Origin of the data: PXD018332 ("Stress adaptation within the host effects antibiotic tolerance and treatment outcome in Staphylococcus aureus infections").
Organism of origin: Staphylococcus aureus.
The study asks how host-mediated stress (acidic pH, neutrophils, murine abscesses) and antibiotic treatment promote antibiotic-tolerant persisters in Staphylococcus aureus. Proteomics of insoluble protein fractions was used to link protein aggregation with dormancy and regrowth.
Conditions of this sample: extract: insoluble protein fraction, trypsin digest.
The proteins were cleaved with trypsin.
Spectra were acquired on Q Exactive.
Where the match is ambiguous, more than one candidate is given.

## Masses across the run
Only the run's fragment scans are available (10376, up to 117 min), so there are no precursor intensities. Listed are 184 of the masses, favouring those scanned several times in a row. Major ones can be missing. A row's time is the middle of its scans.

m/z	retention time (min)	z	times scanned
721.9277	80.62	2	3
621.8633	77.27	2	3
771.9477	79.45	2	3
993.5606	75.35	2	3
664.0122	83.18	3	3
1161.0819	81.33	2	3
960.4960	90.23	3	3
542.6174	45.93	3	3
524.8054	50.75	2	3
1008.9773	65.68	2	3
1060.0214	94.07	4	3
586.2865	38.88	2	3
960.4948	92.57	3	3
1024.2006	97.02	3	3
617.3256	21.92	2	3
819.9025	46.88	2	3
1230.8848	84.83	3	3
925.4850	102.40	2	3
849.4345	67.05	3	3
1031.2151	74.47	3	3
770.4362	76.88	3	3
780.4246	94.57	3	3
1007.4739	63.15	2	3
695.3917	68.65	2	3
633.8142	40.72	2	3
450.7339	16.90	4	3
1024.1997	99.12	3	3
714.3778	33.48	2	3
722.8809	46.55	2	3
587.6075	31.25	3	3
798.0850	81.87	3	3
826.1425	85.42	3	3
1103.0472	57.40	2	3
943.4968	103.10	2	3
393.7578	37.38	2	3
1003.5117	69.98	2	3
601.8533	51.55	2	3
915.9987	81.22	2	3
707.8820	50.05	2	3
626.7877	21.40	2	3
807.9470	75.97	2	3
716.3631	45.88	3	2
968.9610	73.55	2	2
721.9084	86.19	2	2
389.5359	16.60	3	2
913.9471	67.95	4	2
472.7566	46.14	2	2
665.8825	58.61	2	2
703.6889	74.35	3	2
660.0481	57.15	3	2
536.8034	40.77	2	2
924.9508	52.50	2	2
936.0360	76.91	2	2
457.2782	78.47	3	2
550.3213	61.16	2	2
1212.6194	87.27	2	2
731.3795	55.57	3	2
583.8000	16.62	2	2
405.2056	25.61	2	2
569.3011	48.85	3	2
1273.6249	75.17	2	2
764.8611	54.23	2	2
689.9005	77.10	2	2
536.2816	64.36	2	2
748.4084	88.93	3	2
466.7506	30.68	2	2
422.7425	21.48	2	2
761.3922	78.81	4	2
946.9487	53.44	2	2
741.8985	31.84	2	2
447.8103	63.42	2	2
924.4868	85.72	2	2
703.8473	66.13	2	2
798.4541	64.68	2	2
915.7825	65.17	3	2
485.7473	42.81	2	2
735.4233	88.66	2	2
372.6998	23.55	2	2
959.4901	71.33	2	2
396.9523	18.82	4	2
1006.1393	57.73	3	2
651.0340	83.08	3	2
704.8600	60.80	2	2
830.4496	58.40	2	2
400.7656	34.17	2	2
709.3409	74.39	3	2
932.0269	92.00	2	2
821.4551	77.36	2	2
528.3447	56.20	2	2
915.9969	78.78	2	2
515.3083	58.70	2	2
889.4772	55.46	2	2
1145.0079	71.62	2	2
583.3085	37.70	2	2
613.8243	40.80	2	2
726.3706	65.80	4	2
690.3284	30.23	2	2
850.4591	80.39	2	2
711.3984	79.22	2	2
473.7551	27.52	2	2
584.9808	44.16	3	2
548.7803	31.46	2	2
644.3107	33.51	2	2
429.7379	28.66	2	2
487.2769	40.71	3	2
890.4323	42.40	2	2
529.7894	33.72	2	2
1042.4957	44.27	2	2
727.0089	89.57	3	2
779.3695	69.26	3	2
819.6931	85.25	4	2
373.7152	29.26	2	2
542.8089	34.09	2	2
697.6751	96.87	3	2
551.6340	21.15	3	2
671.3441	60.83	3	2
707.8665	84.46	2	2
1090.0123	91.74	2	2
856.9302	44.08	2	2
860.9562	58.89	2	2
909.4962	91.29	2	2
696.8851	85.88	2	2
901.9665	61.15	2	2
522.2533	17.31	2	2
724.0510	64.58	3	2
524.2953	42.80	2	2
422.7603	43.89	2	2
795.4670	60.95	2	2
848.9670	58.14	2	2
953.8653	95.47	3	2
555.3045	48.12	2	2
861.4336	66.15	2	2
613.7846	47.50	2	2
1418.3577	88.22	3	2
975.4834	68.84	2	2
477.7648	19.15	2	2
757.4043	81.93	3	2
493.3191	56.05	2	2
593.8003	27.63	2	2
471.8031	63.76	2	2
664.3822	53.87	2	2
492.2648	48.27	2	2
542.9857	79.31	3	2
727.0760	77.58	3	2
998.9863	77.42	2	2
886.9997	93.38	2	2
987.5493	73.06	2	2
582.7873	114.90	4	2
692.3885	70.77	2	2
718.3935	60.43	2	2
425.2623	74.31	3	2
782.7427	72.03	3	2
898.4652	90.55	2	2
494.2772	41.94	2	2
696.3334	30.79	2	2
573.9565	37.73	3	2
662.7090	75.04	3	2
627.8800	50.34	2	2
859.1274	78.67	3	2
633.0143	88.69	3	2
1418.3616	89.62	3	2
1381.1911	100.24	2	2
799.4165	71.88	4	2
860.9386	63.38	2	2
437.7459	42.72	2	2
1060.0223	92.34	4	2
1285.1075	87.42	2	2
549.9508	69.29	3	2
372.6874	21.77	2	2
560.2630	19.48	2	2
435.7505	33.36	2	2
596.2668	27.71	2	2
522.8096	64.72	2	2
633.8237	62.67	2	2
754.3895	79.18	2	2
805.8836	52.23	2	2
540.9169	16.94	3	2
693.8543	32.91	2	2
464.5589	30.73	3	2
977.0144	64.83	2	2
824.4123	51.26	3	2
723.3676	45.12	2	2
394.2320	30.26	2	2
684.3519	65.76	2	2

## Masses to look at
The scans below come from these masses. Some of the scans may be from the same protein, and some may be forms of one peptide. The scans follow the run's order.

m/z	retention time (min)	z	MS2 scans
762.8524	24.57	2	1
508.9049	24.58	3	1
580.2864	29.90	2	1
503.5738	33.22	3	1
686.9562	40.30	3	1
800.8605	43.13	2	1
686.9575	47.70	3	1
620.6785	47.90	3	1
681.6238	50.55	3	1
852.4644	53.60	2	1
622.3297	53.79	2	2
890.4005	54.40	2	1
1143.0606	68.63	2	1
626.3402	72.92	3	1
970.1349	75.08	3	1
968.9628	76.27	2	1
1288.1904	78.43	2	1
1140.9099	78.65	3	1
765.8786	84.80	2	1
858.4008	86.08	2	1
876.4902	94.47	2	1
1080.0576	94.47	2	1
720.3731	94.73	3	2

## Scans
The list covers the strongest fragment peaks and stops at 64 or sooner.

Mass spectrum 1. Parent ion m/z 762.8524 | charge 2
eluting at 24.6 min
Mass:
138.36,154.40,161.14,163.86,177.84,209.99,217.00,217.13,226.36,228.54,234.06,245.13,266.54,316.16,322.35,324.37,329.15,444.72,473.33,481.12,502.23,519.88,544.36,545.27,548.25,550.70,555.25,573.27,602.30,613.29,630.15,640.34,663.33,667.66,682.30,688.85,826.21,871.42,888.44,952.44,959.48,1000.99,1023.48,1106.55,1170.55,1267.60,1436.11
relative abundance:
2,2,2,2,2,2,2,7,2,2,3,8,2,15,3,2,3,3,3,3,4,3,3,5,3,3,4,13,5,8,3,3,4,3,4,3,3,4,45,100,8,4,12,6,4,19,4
Peptide candidates:
- AGEPFAPGANPM(ox)HGR [high, 90%]
Protein: Formate acetyltransferase (pflB, Q99WZ7)
Marked peaks:
internal PF-CO	217.13
internal PF	245.13
internal PFA	316.16
b5	502.23
a6	545.27
b6-H2O	555.25
b6	573.27
y5	613.29
y6-CH4SO	663.33
y9-CH4SO	888.44
y9	952.44
y10-CH4SO	959.48
y10	1023.48
y11-CH4SO	1106.55
y11	1170.55
y12	1267.60

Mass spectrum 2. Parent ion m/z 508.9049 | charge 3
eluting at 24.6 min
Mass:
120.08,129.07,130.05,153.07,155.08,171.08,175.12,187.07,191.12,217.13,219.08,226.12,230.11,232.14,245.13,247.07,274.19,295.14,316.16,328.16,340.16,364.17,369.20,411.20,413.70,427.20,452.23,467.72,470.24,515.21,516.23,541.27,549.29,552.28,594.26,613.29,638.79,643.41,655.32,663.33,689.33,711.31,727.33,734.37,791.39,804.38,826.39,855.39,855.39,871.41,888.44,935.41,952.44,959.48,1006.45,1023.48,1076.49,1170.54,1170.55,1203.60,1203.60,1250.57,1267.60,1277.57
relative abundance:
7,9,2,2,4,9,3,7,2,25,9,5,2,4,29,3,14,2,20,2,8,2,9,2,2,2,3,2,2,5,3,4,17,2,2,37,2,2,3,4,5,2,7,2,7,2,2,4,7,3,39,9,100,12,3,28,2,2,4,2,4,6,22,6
Same neutral mass as scan 1, in a different charge state and at about the same time. The peaks in common include that scan's y5, y9, y10, y11 and y12.
Peptide candidates:
- AGEPFAPGANPM(ox)HGR [very high, 99%]
Protein: Formate acetyltransferase (pflB, Q99WZ7)
Marked peaks:
imm F	120.08
b2	129.07
internal PG	155.08
y1	175.12
internal GE	187.07
internal PF-CO	217.13
internal APG	226.12
a3	230.11
y2	232.14
internal PF	245.13
internal PFA	316.16
internal PGAN	340.16
y6++	364.17
y3	369.20
y4-CH4SO	452.23
internal PFAPG	470.24
y4	516.23
internal PFAPGA	541.27
y5-CH4SO	549.29
y5	613.29
y6-CH4SO	663.33
y7-CH4SO	734.37
y8-CH4SO	791.39
y8	855.39
y9-CH4SO	888.44
y9-NH3	935.41
y9	952.44
y10-CH4SO	959.48
y10-NH3	1006.45
y10	1023.48
y11	1170.55
y12-CH4SO	1203.60
y12-NH3	1250.57
y12	1267.60

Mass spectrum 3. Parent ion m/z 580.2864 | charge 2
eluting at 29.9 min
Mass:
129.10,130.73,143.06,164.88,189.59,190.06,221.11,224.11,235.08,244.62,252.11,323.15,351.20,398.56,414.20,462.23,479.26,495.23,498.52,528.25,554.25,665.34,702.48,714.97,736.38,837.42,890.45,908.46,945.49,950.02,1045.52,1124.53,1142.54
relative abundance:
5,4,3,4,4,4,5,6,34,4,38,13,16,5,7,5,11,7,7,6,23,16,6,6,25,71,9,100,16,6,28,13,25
Peptide candidates:
- NHATAWQGFK [very high, 99%]
Protein: Formate acetyltransferase (pflB, Q99WZ7)
Marked peaks:
y1-H2O	129.10
a2	224.11
b2-NH3	235.08
b2	252.11
b3	323.15
y3	351.20
y4-NH3	462.23
y4	479.26
b5	495.23
y5	665.34
y6	736.38
y7	837.42
y8-H2O	890.45
y8	908.46
y9	1045.52

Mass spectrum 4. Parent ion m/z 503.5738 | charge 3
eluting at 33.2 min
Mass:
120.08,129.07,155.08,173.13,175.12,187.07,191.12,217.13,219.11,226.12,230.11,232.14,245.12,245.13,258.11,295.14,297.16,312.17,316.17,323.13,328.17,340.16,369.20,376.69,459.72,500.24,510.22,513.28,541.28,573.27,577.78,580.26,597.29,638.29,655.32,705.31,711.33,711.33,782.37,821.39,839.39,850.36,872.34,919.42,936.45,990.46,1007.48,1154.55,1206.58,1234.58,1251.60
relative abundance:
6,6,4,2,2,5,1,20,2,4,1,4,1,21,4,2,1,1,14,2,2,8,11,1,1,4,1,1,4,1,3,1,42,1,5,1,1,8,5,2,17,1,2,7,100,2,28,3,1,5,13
Against scan 1, the neutral mass is about 15.99 Da lighter. The peaks in common include scan 1's b6. Moved by the same mass: scan 1's y5 to 597.29, y9 to 936.45, y10 to 1007.48, y11 to 1154.55, y12 to 1251.60.
Peptide candidates:
- AGEPFAPGANPMHGR [very high, 99%]
Protein: Formate acetyltransferase (pflB, Q99WZ7)
Marked peaks:
imm F	120.08
b2	129.07
internal PG	155.08
y1	175.12
internal GE	187.07
internal FA-CO	191.12
internal PF-CO	217.13
internal FA	219.11
internal APG	226.12
a3	230.11
y2	232.14
internal PF	245.13
b3	258.11
internal APGA	297.16
internal PFA	316.17
internal PGAN	340.16
y3	369.20
y4	500.24
internal PFAPGA	541.28
b6	573.27
y11++	577.78
y5-NH3	580.26
y5	597.29
y6	711.33
y7	782.37
y8	839.39
y9-NH3	919.42
y9	936.45
y10-NH3	990.46
y10	1007.48
y11	1154.55
y12-NH3	1234.58
y12	1251.60

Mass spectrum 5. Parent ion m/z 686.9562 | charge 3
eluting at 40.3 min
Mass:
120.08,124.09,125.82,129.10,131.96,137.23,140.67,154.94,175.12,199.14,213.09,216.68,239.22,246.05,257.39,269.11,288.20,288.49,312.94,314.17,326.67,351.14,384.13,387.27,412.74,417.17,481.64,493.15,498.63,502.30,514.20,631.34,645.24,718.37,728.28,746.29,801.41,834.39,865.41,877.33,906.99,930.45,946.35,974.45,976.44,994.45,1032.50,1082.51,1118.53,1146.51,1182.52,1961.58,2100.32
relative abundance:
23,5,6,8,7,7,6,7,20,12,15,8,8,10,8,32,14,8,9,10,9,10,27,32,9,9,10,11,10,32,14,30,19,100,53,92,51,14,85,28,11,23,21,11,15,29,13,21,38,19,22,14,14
Peptide candidates:
- MHDFNTMSTEM(ox)SEDVIR [very high, 99%]
Protein: Formate acetyltransferase (pflB, Q99WZ7)
Marked peaks:
imm F	120.08
y1	175.12
b2	269.11
y2	288.20
b3	384.13
y3	387.27
y4	502.30
internal HDFN	514.20
y5	631.34
b5	645.24
y6	718.37
b6-H2O	728.28
b6	746.29
y7-CH4SO	801.41
y7	865.41
b7	877.33
y8-CH4SO	930.45
b8-H2O	946.35
y8-H2O	976.44
y8	994.45
y10-CH4SO	1118.53
y10	1182.52

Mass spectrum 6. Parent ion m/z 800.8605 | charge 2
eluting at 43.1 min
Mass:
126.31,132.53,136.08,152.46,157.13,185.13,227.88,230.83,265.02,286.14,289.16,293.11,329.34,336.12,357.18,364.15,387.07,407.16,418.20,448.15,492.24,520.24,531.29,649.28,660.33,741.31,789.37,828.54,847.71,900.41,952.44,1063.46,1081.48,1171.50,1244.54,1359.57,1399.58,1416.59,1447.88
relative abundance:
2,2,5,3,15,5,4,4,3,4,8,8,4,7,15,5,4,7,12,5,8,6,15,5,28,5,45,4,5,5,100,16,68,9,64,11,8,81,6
Peptide candidates:
- ALGDYEYEEIENR [very high, 99%]
Protein: Probable DNA-directed RNA polymerase subunit delta (rpoE, P66714)
Marked peaks:
imm Y	136.08
a2	157.13
b2	185.13
internal LGD	286.14
y2	289.16
internal YE	293.11
internal GDY	336.12
b4	357.18
y3	418.20
a5	492.24
b5	520.24
y4	531.29
b6	649.28
y5	660.33
y6	789.37
y7	952.44
y8-H2O	1063.46
y8	1081.48
y9	1244.54
y10	1359.57
y11	1416.59

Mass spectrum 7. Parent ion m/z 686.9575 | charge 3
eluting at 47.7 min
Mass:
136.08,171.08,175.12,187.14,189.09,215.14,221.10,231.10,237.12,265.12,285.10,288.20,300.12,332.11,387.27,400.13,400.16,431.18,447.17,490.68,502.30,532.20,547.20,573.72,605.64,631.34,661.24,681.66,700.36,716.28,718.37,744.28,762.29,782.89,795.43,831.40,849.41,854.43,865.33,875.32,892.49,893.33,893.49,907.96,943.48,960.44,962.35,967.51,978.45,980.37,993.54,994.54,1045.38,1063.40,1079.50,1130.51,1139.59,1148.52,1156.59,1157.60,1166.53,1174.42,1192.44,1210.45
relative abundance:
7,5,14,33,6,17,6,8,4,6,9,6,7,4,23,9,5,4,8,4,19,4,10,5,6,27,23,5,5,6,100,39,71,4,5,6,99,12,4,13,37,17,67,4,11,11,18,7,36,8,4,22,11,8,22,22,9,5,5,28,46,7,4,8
Same precursor as scan 5, but 7 min later. A modification may sit on another residue here, which would move the fragments between the two sites. The peaks in common include scan 5's y1, y2, y3, y4, y5 and y6.
Peptide candidates:
- M(ox)HDFNTMSTEMSEDVIR [very high, 99%]
Protein: Formate acetyltransferase (pflB, Q99WZ7)
Marked peaks:
internal ST-H2O	171.08
y1	175.12
internal ST	189.09
b2-CH4SO	221.10
internal TE	231.10
b2	285.10
y2	288.20
internal SED	332.11
y3	387.27
b3	400.13
internal HDF	400.16
internal SEDV	431.18
b7++	447.17
b8++	490.68
y4	502.30
b9-H2O++	532.20
b4	547.20
y5	631.34
b5	661.24
y6-H2O	700.36
y6	718.37
b6-H2O	744.28
b6	762.29
y7-H2O	831.40
y7	849.41
a7	865.33
b7-H2O	875.32
b7	893.33
y8-H2O	960.44
b8-H2O	962.35
y8	978.45
b8	980.37
b9-H2O	1063.40
y9	1079.50
y10-H2O	1148.52
y10	1166.53
b10-H2O	1192.44
b10	1210.45

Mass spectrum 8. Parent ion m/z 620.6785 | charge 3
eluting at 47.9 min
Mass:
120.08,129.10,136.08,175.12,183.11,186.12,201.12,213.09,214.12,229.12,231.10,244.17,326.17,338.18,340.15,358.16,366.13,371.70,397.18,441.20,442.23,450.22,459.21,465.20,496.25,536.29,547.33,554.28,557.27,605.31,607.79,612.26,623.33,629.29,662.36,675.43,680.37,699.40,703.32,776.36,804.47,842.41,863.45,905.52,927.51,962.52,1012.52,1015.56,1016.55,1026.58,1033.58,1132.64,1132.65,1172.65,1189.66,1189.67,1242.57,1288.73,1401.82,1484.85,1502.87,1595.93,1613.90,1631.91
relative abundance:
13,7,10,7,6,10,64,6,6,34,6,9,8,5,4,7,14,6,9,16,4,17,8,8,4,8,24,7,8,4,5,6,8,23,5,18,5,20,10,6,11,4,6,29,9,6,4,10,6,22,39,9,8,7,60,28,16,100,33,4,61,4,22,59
Peptide candidates:
- DLETIVGVQTEKPFKR [very high, 99%]
Protein: Formate acetyltransferase (pflB, Q99WZ7)
Marked peaks:
imm F	120.08
y1	175.12
a2	201.12
internal ET-H2O	213.09
b2	229.12
internal ET	231.10
b3-H2O	340.15
b3	358.16
b4-H2O	441.20
b4	459.21
y4	547.33
b5-H2O	554.28
y5	675.43
y6	804.47
y7	905.52
y8-H2O	1015.56
y8-NH3	1016.55
y8	1033.58
y9	1132.64
y10-NH3	1172.65
y10	1189.67
y11	1288.73
y12	1401.82
y13-H2O	1484.85
y13	1502.87
y14-H2O	1613.90
y14	1631.91

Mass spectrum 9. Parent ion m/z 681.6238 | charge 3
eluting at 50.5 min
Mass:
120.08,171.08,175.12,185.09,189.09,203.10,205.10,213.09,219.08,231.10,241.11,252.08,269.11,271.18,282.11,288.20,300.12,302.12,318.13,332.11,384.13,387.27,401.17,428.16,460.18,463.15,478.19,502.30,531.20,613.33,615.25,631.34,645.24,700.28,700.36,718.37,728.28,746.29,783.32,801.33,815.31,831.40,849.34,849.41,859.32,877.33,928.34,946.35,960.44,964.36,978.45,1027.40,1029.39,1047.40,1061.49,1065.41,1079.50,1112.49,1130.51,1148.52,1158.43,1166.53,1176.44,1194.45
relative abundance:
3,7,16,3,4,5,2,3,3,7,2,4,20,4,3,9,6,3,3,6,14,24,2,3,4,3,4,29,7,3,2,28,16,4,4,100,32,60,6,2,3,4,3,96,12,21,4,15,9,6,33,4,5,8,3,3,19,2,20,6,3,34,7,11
Against scan 5, this peptide measures about 16.00 Da lighter. Recurring here: that scan's b6, b7, y1, y2, y3, y4, y5 and y6. Moved by the same mass: scan 5's y7 to 849.41, y8 to 978.45, y10 to 1166.53.
Peptide candidates:
- MHDFNTMSTEMSEDVIR [very high, 99%]
Protein: Formate acetyltransferase (pflB, Q99WZ7)
Marked peaks:
imm F	120.08
internal ST-H2O	171.08
y1	175.12
internal ST	189.09
internal TE-CO	203.10
internal TE-H2O	213.09
internal MS	219.08
internal TE	231.10
a2	241.11
b2	269.11
y2-NH3	271.18
y2	288.20
internal STE-H2O	300.12
internal STE	318.13
internal SED	332.11
b3	384.13
y3	387.27
internal MSED	463.15
internal DFNT	478.19
y4	502.30
b4	531.20
y5-H2O	613.33
y5	631.34
b5	645.24
y6-H2O	700.36
y6	718.37
b6-H2O	728.28
b6	746.29
y7-H2O	831.40
a7	849.34
y7	849.41
b7-H2O	859.32
b7	877.33
b8-H2O	946.35
y8-H2O	960.44
b8	964.36
y8	978.45
b9-H2O	1047.40
y9-H2O	1061.49
b9	1065.41
y9	1079.50
y10-H2O	1148.52
y10	1166.53
b10-H2O	1176.44
b10	1194.45

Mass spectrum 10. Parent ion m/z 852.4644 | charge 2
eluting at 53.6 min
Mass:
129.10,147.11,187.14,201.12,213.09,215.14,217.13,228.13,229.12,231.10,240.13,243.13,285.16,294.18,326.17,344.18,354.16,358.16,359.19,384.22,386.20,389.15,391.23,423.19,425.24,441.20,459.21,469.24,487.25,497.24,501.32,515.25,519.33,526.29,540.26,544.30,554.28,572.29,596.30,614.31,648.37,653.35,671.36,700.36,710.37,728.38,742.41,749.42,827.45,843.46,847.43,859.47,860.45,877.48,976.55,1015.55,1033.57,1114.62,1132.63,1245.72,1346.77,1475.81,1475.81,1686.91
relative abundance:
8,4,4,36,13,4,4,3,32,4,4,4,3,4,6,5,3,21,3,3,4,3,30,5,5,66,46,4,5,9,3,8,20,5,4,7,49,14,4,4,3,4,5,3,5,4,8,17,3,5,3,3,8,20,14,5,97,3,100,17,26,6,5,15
Relative to scan 8, the neutral mass is about 156.10 Da lighter. Shared peaks include scan 8's b2, b3 and b4. Moved by the same mass: scan 8's y4 to 391.23 (y3 here), y5 to 519.33 (y4 here), y6 to 648.37 (y5 here), y7 to 749.42 (y6 here), y8 to 877.48 (y7 here).
Peptide candidates:
- DLETIVGVQTEKPFK [very high, 99%]
Protein: Formate acetyltransferase (pflB, Q99WZ7)
Marked peaks:
y1-H2O	129.10
y1	147.11
internal TI-CO	187.14
a2	201.12
internal ET-H2O	213.09
internal TI	215.14
internal VQ	228.13
b2	229.12
internal ET	231.10
internal LE	243.13
internal GVQ	285.16
y2	294.18
internal LET-H2O	326.17
internal LET	344.18
b3	358.16
internal TEK	359.19
internal VGVQ	384.22
internal GVQT	386.20
y3	391.23
b4-H2O	441.20
b4	459.21
internal QTEK	487.25
y4-H2O	501.32
y4	519.33
a5	544.30
b5-H2O	554.28
b5	572.29
y5	648.37
b6-H2O	653.35
b6	671.36
b7-H2O	710.37
b7	728.38
y6	749.42
b8	827.45
prec-H2O++	843.46
y7-H2O	859.47
y7-NH3	860.45
y7	877.48
y8	976.55
y9-H2O	1015.55
y9	1033.57
y10-H2O	1114.62
y10	1132.63
y11	1245.72
y12	1346.77
y13	1475.81

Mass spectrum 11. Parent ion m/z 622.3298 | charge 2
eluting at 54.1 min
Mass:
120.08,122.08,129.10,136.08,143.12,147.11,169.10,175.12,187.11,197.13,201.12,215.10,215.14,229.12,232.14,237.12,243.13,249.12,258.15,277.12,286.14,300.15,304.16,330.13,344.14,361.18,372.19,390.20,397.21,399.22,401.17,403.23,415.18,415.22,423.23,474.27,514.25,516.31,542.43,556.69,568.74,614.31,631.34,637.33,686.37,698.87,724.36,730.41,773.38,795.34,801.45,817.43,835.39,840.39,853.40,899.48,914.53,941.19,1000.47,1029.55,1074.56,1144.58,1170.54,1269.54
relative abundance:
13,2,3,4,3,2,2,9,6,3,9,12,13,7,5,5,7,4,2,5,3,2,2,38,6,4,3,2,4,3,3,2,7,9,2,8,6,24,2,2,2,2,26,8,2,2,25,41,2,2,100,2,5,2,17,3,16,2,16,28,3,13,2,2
Peptide candidates:
- VDDIAVDLVER [very high, 99%]
Protein: Formate acetyltransferase (pflB, Q99WZ7)
Marked peaks:
y1	175.12
a2	187.11
internal DI-CO	201.12
b2	215.10
internal DI	229.12
internal AVD	286.14
internal DIA	300.15
y2	304.16
b3	330.13
internal DDI	344.14
internal DIAV	399.22
y3	403.23
internal DDIA	415.18
b5	514.25
y4	516.31
y5-NH3	614.31
y5	631.34
y6	730.41
y7	801.45
y8	914.53
y9	1029.55
y10	1144.58

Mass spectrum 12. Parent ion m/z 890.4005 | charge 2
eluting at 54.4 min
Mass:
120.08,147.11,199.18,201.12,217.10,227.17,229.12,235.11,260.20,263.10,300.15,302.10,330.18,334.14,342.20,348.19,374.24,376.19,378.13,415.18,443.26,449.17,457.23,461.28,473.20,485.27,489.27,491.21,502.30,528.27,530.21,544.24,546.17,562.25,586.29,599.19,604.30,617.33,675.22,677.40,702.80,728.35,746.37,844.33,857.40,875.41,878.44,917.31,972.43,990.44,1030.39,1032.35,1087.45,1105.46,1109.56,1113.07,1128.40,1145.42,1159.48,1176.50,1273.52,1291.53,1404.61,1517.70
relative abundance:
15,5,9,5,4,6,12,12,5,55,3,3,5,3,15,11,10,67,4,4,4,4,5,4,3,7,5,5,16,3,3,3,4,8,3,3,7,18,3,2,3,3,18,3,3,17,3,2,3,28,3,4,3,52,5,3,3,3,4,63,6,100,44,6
Peptide candidates:
- FDILDADDEEDQNLK [very high, 99%]
Protein: Probable DNA-directed RNA polymerase subunit delta (rpoE, P66714)
Marked peaks:
imm F	120.08
y1	147.11
internal IL-CO	199.18
internal DI-CO	201.12
internal IL	227.17
internal DI	229.12
a2	235.11
y2	260.20
b2	263.10
internal LDA	300.15
internal DAD	302.10
internal DIL	342.20
a3	348.19
y3	374.24
b3	376.19
internal LDAD	415.18
internal DILD	457.23
a4	461.28
y4-NH3	485.27
b4	489.27
y4	502.30
b5-H2O	586.29
b5	604.30
y5	617.33
y12++	702.80
y6-H2O	728.35
y6	746.37
y7-H2O	857.40
y7	875.41
y8-H2O	972.43
y8	990.44
y9-H2O	1087.45
y9	1105.46
y10-NH3	1159.48
y10	1176.50
y11-H2O	1273.52
y11	1291.53
y12	1404.61
y13	1517.70

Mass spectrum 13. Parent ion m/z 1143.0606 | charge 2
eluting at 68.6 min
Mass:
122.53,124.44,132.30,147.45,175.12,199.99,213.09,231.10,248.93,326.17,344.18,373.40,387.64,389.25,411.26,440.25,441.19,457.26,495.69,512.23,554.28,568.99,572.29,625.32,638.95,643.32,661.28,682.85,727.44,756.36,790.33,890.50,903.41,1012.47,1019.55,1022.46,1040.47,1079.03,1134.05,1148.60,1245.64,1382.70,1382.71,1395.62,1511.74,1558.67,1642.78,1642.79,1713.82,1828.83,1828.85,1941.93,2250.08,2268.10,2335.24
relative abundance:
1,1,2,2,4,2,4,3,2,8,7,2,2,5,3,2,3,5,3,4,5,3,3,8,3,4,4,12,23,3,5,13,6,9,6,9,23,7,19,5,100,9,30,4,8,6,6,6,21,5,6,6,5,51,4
Peptide candidates:
- ETLIDAMEHPEEYPQLTIR [very high, 99%]
Protein: Formate acetyltransferase (pflB, Q99WZ7)
Marked peaks:
y1	175.12
b2-H2O	213.09
b2	231.10
b3-H2O	326.17
b3	344.18
y3	389.25
internal PQLT	440.25
b4	457.26
b5-H2O	554.28
b5	572.29
b6-H2O	625.32
b6	643.32
y11-H2O++	682.85
y6	727.44
b7-H2O	756.36
y7	890.50
b8	903.41
a9	1012.47
y8	1019.55
b9-H2O	1022.46
b9	1040.47
prec-H2O++	1134.05
y9	1148.60
y10	1245.64
y11	1382.71
b12	1395.62
y12	1511.74
b13	1558.67
y13	1642.79
y14	1713.82
y15	1828.85
y16	1941.93

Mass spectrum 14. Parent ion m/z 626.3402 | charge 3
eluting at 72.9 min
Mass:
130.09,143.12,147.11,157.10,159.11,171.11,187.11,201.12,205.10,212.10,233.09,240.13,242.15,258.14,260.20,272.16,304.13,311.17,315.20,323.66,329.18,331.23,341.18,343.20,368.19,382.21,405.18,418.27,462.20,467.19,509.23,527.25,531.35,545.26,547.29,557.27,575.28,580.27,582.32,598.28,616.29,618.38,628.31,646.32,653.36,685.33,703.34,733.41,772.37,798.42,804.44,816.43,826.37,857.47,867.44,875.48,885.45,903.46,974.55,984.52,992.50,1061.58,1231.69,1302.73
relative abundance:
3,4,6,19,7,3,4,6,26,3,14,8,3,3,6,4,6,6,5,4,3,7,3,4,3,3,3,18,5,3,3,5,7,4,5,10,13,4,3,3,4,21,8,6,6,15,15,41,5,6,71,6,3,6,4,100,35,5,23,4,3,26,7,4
Peptide candidates:
- TMATGIAGLSVAADSLSAIK [very high, 99%]
Protein: Formate acetyltransferase (pflB, Q99WZ7)
Marked peaks:
y1-NH3	130.09
internal GI-CO	143.12
y1	147.11
internal SV-CO	159.11
internal GI	171.11
internal SV	187.11
y4-NH3++	201.12
a2	205.10
b2	233.09
internal GLS-H2O	240.13
internal GIA	242.15
internal GLS	258.14
y2	260.20
internal TGI	272.16
b3	304.13
internal AGLS	329.18
y3	331.23
internal ATGI	343.20
b4	405.18
y4	418.27
b5	462.20
y5	531.35
a6	547.29
b6-H2O	557.27
b6	575.28
y6	618.38
b7-H2O	628.31
b7	646.32
b8-H2O	685.33
b8	703.34
y7	733.41
b9-H2O	798.42
y8	804.44
b9	816.43
y9-H2O	857.47
y9	875.48
b10-H2O	885.45
b10	903.46
y10	974.55
b11-H2O	984.52
y11	1061.58
y13	1231.69
y14	1302.73

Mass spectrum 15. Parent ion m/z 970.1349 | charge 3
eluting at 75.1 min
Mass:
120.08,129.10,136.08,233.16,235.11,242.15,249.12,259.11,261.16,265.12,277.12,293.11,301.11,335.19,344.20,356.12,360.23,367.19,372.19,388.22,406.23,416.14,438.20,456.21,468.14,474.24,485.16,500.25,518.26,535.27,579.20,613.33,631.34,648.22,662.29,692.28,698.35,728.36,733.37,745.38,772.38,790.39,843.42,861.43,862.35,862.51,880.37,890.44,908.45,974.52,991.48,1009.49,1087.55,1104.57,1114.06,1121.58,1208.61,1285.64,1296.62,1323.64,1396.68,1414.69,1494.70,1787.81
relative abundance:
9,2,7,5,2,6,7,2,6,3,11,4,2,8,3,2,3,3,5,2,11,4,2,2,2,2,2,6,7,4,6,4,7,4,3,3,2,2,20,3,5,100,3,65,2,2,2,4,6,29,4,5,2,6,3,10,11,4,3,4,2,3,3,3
Peptide candidates:
- EFIQLNYTLYEGNDSFLAGPTEATSK [very high, 99%]
Protein: Formate acetyltransferase (pflB, Q99WZ7)
Marked peaks:
imm F	120.08
y1-H2O	129.10
imm Y	136.08
internal FI-CO	233.16
internal SF	235.11
internal IQ	242.15
a2	249.12
b2-H2O	259.11
internal FI	261.16
internal YT	265.12
b2	277.12
internal YE	293.11
internal EGN	301.11
y3	335.19
y7++	367.19
b3-H2O	372.19
y4-H2O	388.22
y4	406.23
internal EGND	416.14
b4-H2O	500.25
b4	518.26
y5	535.27
b5-H2O	613.33
b5	631.34
b6-NH3	728.36
y7	733.37
b6	745.38
y8-H2O	772.38
y8	790.39
y9-H2O	843.42
y9	861.43
b7-H2O	890.44
b7	908.45
y10	974.52
b8-H2O	991.48
b8	1009.49
b9-H2O	1104.57
y11	1121.58
y12	1208.61
b10	1285.64
y13	1323.64
b11-H2O	1396.68
b11	1414.69
y15	1494.70
b15	1787.81

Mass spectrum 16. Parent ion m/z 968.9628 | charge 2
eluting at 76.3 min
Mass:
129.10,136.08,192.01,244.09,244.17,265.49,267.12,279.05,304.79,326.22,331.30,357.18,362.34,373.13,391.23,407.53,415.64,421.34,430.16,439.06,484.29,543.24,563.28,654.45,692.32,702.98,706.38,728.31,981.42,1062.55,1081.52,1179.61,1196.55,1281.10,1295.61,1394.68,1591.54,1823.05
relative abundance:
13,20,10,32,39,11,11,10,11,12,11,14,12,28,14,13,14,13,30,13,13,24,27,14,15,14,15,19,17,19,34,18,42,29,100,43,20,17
Peptide candidates:
- NEEGLVVDFEIEGDFPK [very high, 99%]
Protein: Formate acetyltransferase (pflB, Q99WZ7)
Marked peaks:
y1-H2O	129.10
b2	244.09
y2	244.17
b3	373.13
y3	391.23
b4	430.16
b5	543.24
y5	563.28
y6	692.32
y9	1081.52
y10	1196.55
y11	1295.61
y12	1394.68

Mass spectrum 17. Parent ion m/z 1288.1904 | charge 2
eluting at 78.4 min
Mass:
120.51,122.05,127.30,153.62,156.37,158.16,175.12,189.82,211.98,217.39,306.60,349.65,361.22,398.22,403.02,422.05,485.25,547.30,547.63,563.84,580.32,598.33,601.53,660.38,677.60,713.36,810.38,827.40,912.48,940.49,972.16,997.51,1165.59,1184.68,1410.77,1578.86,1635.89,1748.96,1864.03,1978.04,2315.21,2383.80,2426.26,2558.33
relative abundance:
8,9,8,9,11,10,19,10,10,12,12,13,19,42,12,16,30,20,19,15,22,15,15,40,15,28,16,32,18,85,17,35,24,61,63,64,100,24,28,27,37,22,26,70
Peptide candidates:
- FLHSLDNLGPAPEPNLTVLWSVR [very high, 99%]
Protein: Formate acetyltransferase (pflB, Q99WZ7)
Marked peaks:
y1	175.12
y3	361.22
b3	398.22
b4	485.25
y4	547.30
b5-H2O	580.32
b5	598.33
y5	660.38
b6	713.36
b7-NH3	810.38
b7	827.40
b8	940.49
b9	997.51
b11	1165.59
y10	1184.68
y12	1410.77
y14	1578.86
y15	1635.89
y16	1748.96
y18	1978.04
y21	2315.21

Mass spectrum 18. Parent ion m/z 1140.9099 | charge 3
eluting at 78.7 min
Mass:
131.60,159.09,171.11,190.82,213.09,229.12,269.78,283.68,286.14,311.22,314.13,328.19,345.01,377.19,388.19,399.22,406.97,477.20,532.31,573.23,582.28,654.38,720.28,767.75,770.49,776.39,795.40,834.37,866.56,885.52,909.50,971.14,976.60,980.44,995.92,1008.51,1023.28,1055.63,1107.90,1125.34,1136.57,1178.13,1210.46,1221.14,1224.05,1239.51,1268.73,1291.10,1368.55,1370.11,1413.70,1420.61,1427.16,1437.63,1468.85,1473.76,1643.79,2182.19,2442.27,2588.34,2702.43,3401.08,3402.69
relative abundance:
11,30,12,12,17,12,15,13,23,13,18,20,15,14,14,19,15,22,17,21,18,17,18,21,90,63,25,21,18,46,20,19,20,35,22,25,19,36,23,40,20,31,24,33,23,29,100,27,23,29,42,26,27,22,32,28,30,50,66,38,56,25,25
Peptide candidates:
- TPDYNELFSGDPTWVTESIGGVGIDGRPLVTK [high, 90%]
Protein: Formate acetyltransferase (pflB, Q99WZ7)
Marked peaks:
imm W	159.09
a2	171.11
a3	286.14
b3	314.13
b4	477.20
b5-H2O	573.23
b6	720.28
y7	770.49
y8	885.52
b8	980.44
y10	1055.63
y24++	1221.14
b11	1239.51
y13	1268.73
b13	1437.63
y15	1468.85
y21	2182.19
y25	2588.34

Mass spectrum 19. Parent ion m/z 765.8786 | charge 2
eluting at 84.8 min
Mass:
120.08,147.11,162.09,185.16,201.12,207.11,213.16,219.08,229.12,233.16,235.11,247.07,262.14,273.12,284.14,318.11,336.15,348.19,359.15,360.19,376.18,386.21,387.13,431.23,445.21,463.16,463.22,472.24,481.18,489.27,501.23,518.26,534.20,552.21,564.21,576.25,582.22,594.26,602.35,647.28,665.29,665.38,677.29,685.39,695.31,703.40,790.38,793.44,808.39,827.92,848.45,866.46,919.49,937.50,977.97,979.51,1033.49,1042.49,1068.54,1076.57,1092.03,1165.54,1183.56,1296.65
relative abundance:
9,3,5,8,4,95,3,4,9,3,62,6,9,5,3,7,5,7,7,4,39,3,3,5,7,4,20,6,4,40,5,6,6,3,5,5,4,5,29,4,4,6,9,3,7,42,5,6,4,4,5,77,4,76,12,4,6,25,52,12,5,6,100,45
Peptide candidates:
- SFIDMAYTLLNDK [very high, 99%]
Protein: Probable DNA-directed RNA polymerase subunit delta (rpoE, P66714)
Marked peaks:
imm F	120.08
y1	147.11
internal ID-CO	201.12
a2	207.11
internal DM-CO	219.08
internal ID	229.12
b2	235.11
internal DM	247.07
y2	262.14
internal DMA	318.11
internal AYT	336.15
b3	348.19
y3-NH3	359.15
y3	376.18
b4-H2O	445.21
b4	463.22
y4-NH3	472.24
internal DMAY	481.18
y4	489.27
b5-H2O	576.25
b5	594.26
y5	602.35
b6-H2O	647.28
b6	665.29
y6-H2O	685.39
y6	703.40
y7-H2O	848.45
y7	866.46
y8-H2O	919.49
y8	937.50
b9	1042.49
y9	1068.54
y10-H2O	1165.54
y10	1183.56
y11	1296.65

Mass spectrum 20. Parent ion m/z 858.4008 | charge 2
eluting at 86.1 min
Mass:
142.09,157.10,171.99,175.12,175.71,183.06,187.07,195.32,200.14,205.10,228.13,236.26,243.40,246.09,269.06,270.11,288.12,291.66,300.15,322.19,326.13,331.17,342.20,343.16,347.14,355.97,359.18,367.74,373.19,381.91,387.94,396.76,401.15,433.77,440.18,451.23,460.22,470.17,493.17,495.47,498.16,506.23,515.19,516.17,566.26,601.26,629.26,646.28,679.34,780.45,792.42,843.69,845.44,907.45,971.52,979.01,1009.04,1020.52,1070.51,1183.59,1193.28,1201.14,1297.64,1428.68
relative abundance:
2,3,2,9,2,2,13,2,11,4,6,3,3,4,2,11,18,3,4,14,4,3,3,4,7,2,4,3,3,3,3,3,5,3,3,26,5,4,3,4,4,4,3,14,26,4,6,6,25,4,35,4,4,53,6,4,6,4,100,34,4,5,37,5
Peptide candidates:
- GETMNLYDIIDEFR [very high, 99%]
Protein: Probable DNA-directed RNA polymerase subunit delta (rpoE, P66714)
Marked peaks:
y1	175.12
b2	187.07
internal NL-CO	200.14
internal NL	228.13
internal MN	246.09
b3-H2O	270.11
b3	288.12
y2	322.19
internal DII	342.20
internal TMN	347.14
internal MNL	359.18
b4-H2O	401.15
y3	451.23
internal TMNL	460.22
internal NLYD	506.23
b5-H2O	515.19
b5-NH3	516.17
y4	566.26
b6-NH3	629.26
b6	646.28
y5	679.34
y6	792.42
y7	907.45
y8	1070.51
y9	1183.59
y10	1297.64
y11	1428.68

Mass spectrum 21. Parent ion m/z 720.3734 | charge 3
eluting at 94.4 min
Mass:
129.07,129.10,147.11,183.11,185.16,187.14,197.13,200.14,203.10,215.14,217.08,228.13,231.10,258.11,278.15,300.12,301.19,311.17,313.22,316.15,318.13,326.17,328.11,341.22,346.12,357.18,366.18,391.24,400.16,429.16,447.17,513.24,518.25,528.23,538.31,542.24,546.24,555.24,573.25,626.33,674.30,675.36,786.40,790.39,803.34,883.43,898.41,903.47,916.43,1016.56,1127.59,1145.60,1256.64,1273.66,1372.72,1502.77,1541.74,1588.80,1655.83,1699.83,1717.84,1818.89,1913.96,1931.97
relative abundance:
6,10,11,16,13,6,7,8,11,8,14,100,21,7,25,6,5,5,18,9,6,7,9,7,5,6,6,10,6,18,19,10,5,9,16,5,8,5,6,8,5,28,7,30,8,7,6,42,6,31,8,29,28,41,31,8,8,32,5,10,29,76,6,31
Peptide candidates:
- AGVITESEVQEIIDHFIMK [very high, 99%]
Protein: Formate acetyltransferase (pflB, Q99WZ7)
Marked peaks:
b2	129.07
y1-H2O	129.10
y1	147.11
internal IT-CO	187.14
internal IT-H2O	197.13
a3	200.14
internal TE-CO	203.10
internal IT	215.14
internal ES	217.08
b3	228.13
internal TE	231.10
internal QE	258.11
y2	278.15
internal TES-H2O	300.12
a4	313.22
internal SEV	316.15
internal TES	318.13
internal ESE-H2O	328.11
b4	341.22
internal ESE	346.12
internal EVQ	357.18
internal IDH	366.18
y3	391.24
internal DHF	400.16
internal TESE	447.17
internal IDHF	513.24
y4	538.31
y5	675.36
y6	790.39
y7	903.47
y8	1016.56
y9-H2O	1127.59
y9	1145.60
b12	1256.64
y10	1273.66
y11	1372.72
y13	1588.80
y14-H2O	1699.83
y14	1717.84
y15	1818.89
y16-H2O	1913.96
y16	1931.97

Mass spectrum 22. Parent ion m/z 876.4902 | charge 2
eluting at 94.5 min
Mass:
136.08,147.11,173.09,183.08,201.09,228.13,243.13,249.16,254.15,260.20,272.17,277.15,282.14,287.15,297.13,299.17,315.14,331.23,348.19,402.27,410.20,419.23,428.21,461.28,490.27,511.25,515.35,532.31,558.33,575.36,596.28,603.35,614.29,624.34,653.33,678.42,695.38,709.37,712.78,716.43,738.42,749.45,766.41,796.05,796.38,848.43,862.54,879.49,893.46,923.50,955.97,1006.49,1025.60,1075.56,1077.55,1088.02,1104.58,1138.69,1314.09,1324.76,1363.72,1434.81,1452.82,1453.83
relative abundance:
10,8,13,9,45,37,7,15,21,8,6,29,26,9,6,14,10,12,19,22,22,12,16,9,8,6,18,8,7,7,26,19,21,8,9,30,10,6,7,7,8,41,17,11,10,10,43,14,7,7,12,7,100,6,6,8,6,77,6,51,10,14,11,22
Peptide candidates:
- EAVQWLYLAYLAAIK [very high, 99%]
Protein: Formate acetyltransferase (pflB, Q99WZ7)
Marked peaks:
imm Y	136.08
y1	147.11
a2	173.09
b2-H2O	183.08
b2	201.09
internal VQ	228.13
internal LY-CO	249.16
y2	260.20
internal LY	277.15
b3-H2O	282.14
internal QW-CO	287.15
internal AVQ	299.17
internal QW	315.14
y3	331.23
internal YLA	348.19
y4	402.27
b4-H2O	410.20
internal AYLA	419.23
b4	428.21
internal LYLA	461.28
internal YLAY	511.25
y5	515.35
b5-H2O	596.28
b5	614.29
y6	678.42
b6-H2O	709.37
y7	749.45
y8	862.54
y9	1025.60
y10	1138.69
y11	1324.76
y12	1452.82

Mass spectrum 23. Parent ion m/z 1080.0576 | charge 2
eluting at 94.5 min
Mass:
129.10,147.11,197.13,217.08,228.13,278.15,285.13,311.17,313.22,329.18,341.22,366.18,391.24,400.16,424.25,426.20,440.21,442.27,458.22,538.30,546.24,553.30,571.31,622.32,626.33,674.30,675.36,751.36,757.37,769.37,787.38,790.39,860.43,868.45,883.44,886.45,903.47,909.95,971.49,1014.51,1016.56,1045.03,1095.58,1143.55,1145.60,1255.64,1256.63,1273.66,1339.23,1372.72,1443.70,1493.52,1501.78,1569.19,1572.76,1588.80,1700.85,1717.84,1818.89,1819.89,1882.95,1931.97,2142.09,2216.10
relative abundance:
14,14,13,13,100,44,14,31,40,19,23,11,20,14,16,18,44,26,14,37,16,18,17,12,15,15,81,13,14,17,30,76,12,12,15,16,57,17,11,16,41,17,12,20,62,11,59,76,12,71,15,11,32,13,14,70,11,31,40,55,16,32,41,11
The same neutral mass as scan 21, at another charge and at about the same time. Shared peaks include scan 21's y8, y9, y10, y11, y13, y14, y15 and y16.
Peptide candidates:
- AGVITESEVQEIIDHFIMK [very high, 99%]
Protein: Formate acetyltransferase (pflB, Q99WZ7)
Marked peaks:
y1-H2O	129.10
y1	147.11
internal ES	217.08
b3	228.13
y2	278.15
internal HF	285.13
a4	313.22
b4	341.22
internal IDH	366.18
y3	391.24
internal DHF	400.16
b5-H2O	424.25
b5	442.27
y4	538.30
b6-H2O	553.30
b6	571.31
y5	675.36
b8-H2O	769.37
b8	787.38
y6	790.39
b9	886.45
y7	903.47
y15++	909.95
b10	1014.51
y8	1016.56
b11	1143.55
y9	1145.60
y10-H2O	1255.64
b12	1256.63
y10	1273.66
y11	1372.72
y12	1501.78
y13	1588.80
y14	1717.84
y15	1818.89
y15 M+1	1819.89
y16	1931.97

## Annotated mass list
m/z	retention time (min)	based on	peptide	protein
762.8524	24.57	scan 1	AGEPFAPGANPM(ox)HGR	pflB
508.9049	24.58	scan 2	AGEPFAPGANPM(ox)HGR	pflB
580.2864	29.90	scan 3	NHATAWQGFK	pflB
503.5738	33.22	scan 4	AGEPFAPGANPMHGR	pflB
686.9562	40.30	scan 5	MHDFNTMSTEM(ox)SEDVIR	pflB
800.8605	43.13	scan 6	ALGDYEYEEIENR	rpoE
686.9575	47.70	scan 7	M(ox)HDFNTMSTEMSEDVIR	pflB
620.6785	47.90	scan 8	DLETIVGVQTEKPFKR	pflB
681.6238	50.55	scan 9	MHDFNTMSTEMSEDVIR	pflB
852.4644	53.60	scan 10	DLETIVGVQTEKPFK	pflB
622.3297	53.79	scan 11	VDDIAVDLVER	pflB
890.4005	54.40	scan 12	FDILDADDEEDQNLK	rpoE
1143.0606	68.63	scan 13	ETLIDAMEHPEEYPQLTIR	pflB
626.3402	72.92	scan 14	TMATGIAGLSVAADSLSAIK	pflB
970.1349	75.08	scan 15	EFIQLNYTLYEGNDSFLAGPTEATSK	pflB
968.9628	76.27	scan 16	NEEGLVVDFEIEGDFPK	pflB
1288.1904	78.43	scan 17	FLHSLDNLGPAPEPNLTVLWSVR	pflB
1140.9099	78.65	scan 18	TPDYNELFSGDPTWVTESIGGVGIDGRPLVTK	pflB
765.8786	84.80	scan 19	SFIDMAYTLLNDK	rpoE
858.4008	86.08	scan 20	GETMNLYDIIDEFR	rpoE
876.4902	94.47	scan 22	EAVQWLYLAYLAAIK	pflB
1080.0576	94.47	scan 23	AGVITESEVQEIIDHFIMK	pflB
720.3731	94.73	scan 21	AGVITESEVQEIIDHFIMK	pflB

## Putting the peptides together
- Scans 1, 2, 3, 4, 5, 7, 8, 9, 10, 11, 13, 14, 15, 16, 17, 18, 21, 22 and 23: 14 peptides of Formate acetyltransferase (pflB, Q99WZ7). These scans cover residues 7-16, 28-53, 93-108, 198-214, 249-263, 289-307, 316-347, 352-374, 516-535, 544-560, 568-578, 620-634 and 703-721 of its 749 residues.
- Scans 6, 12, 19 and 20: 4 peptides of Probable DNA-directed RNA polymerase subunit delta (rpoE, P66714). These scans cover residues 15-54 and 98-112 of its 176 residues.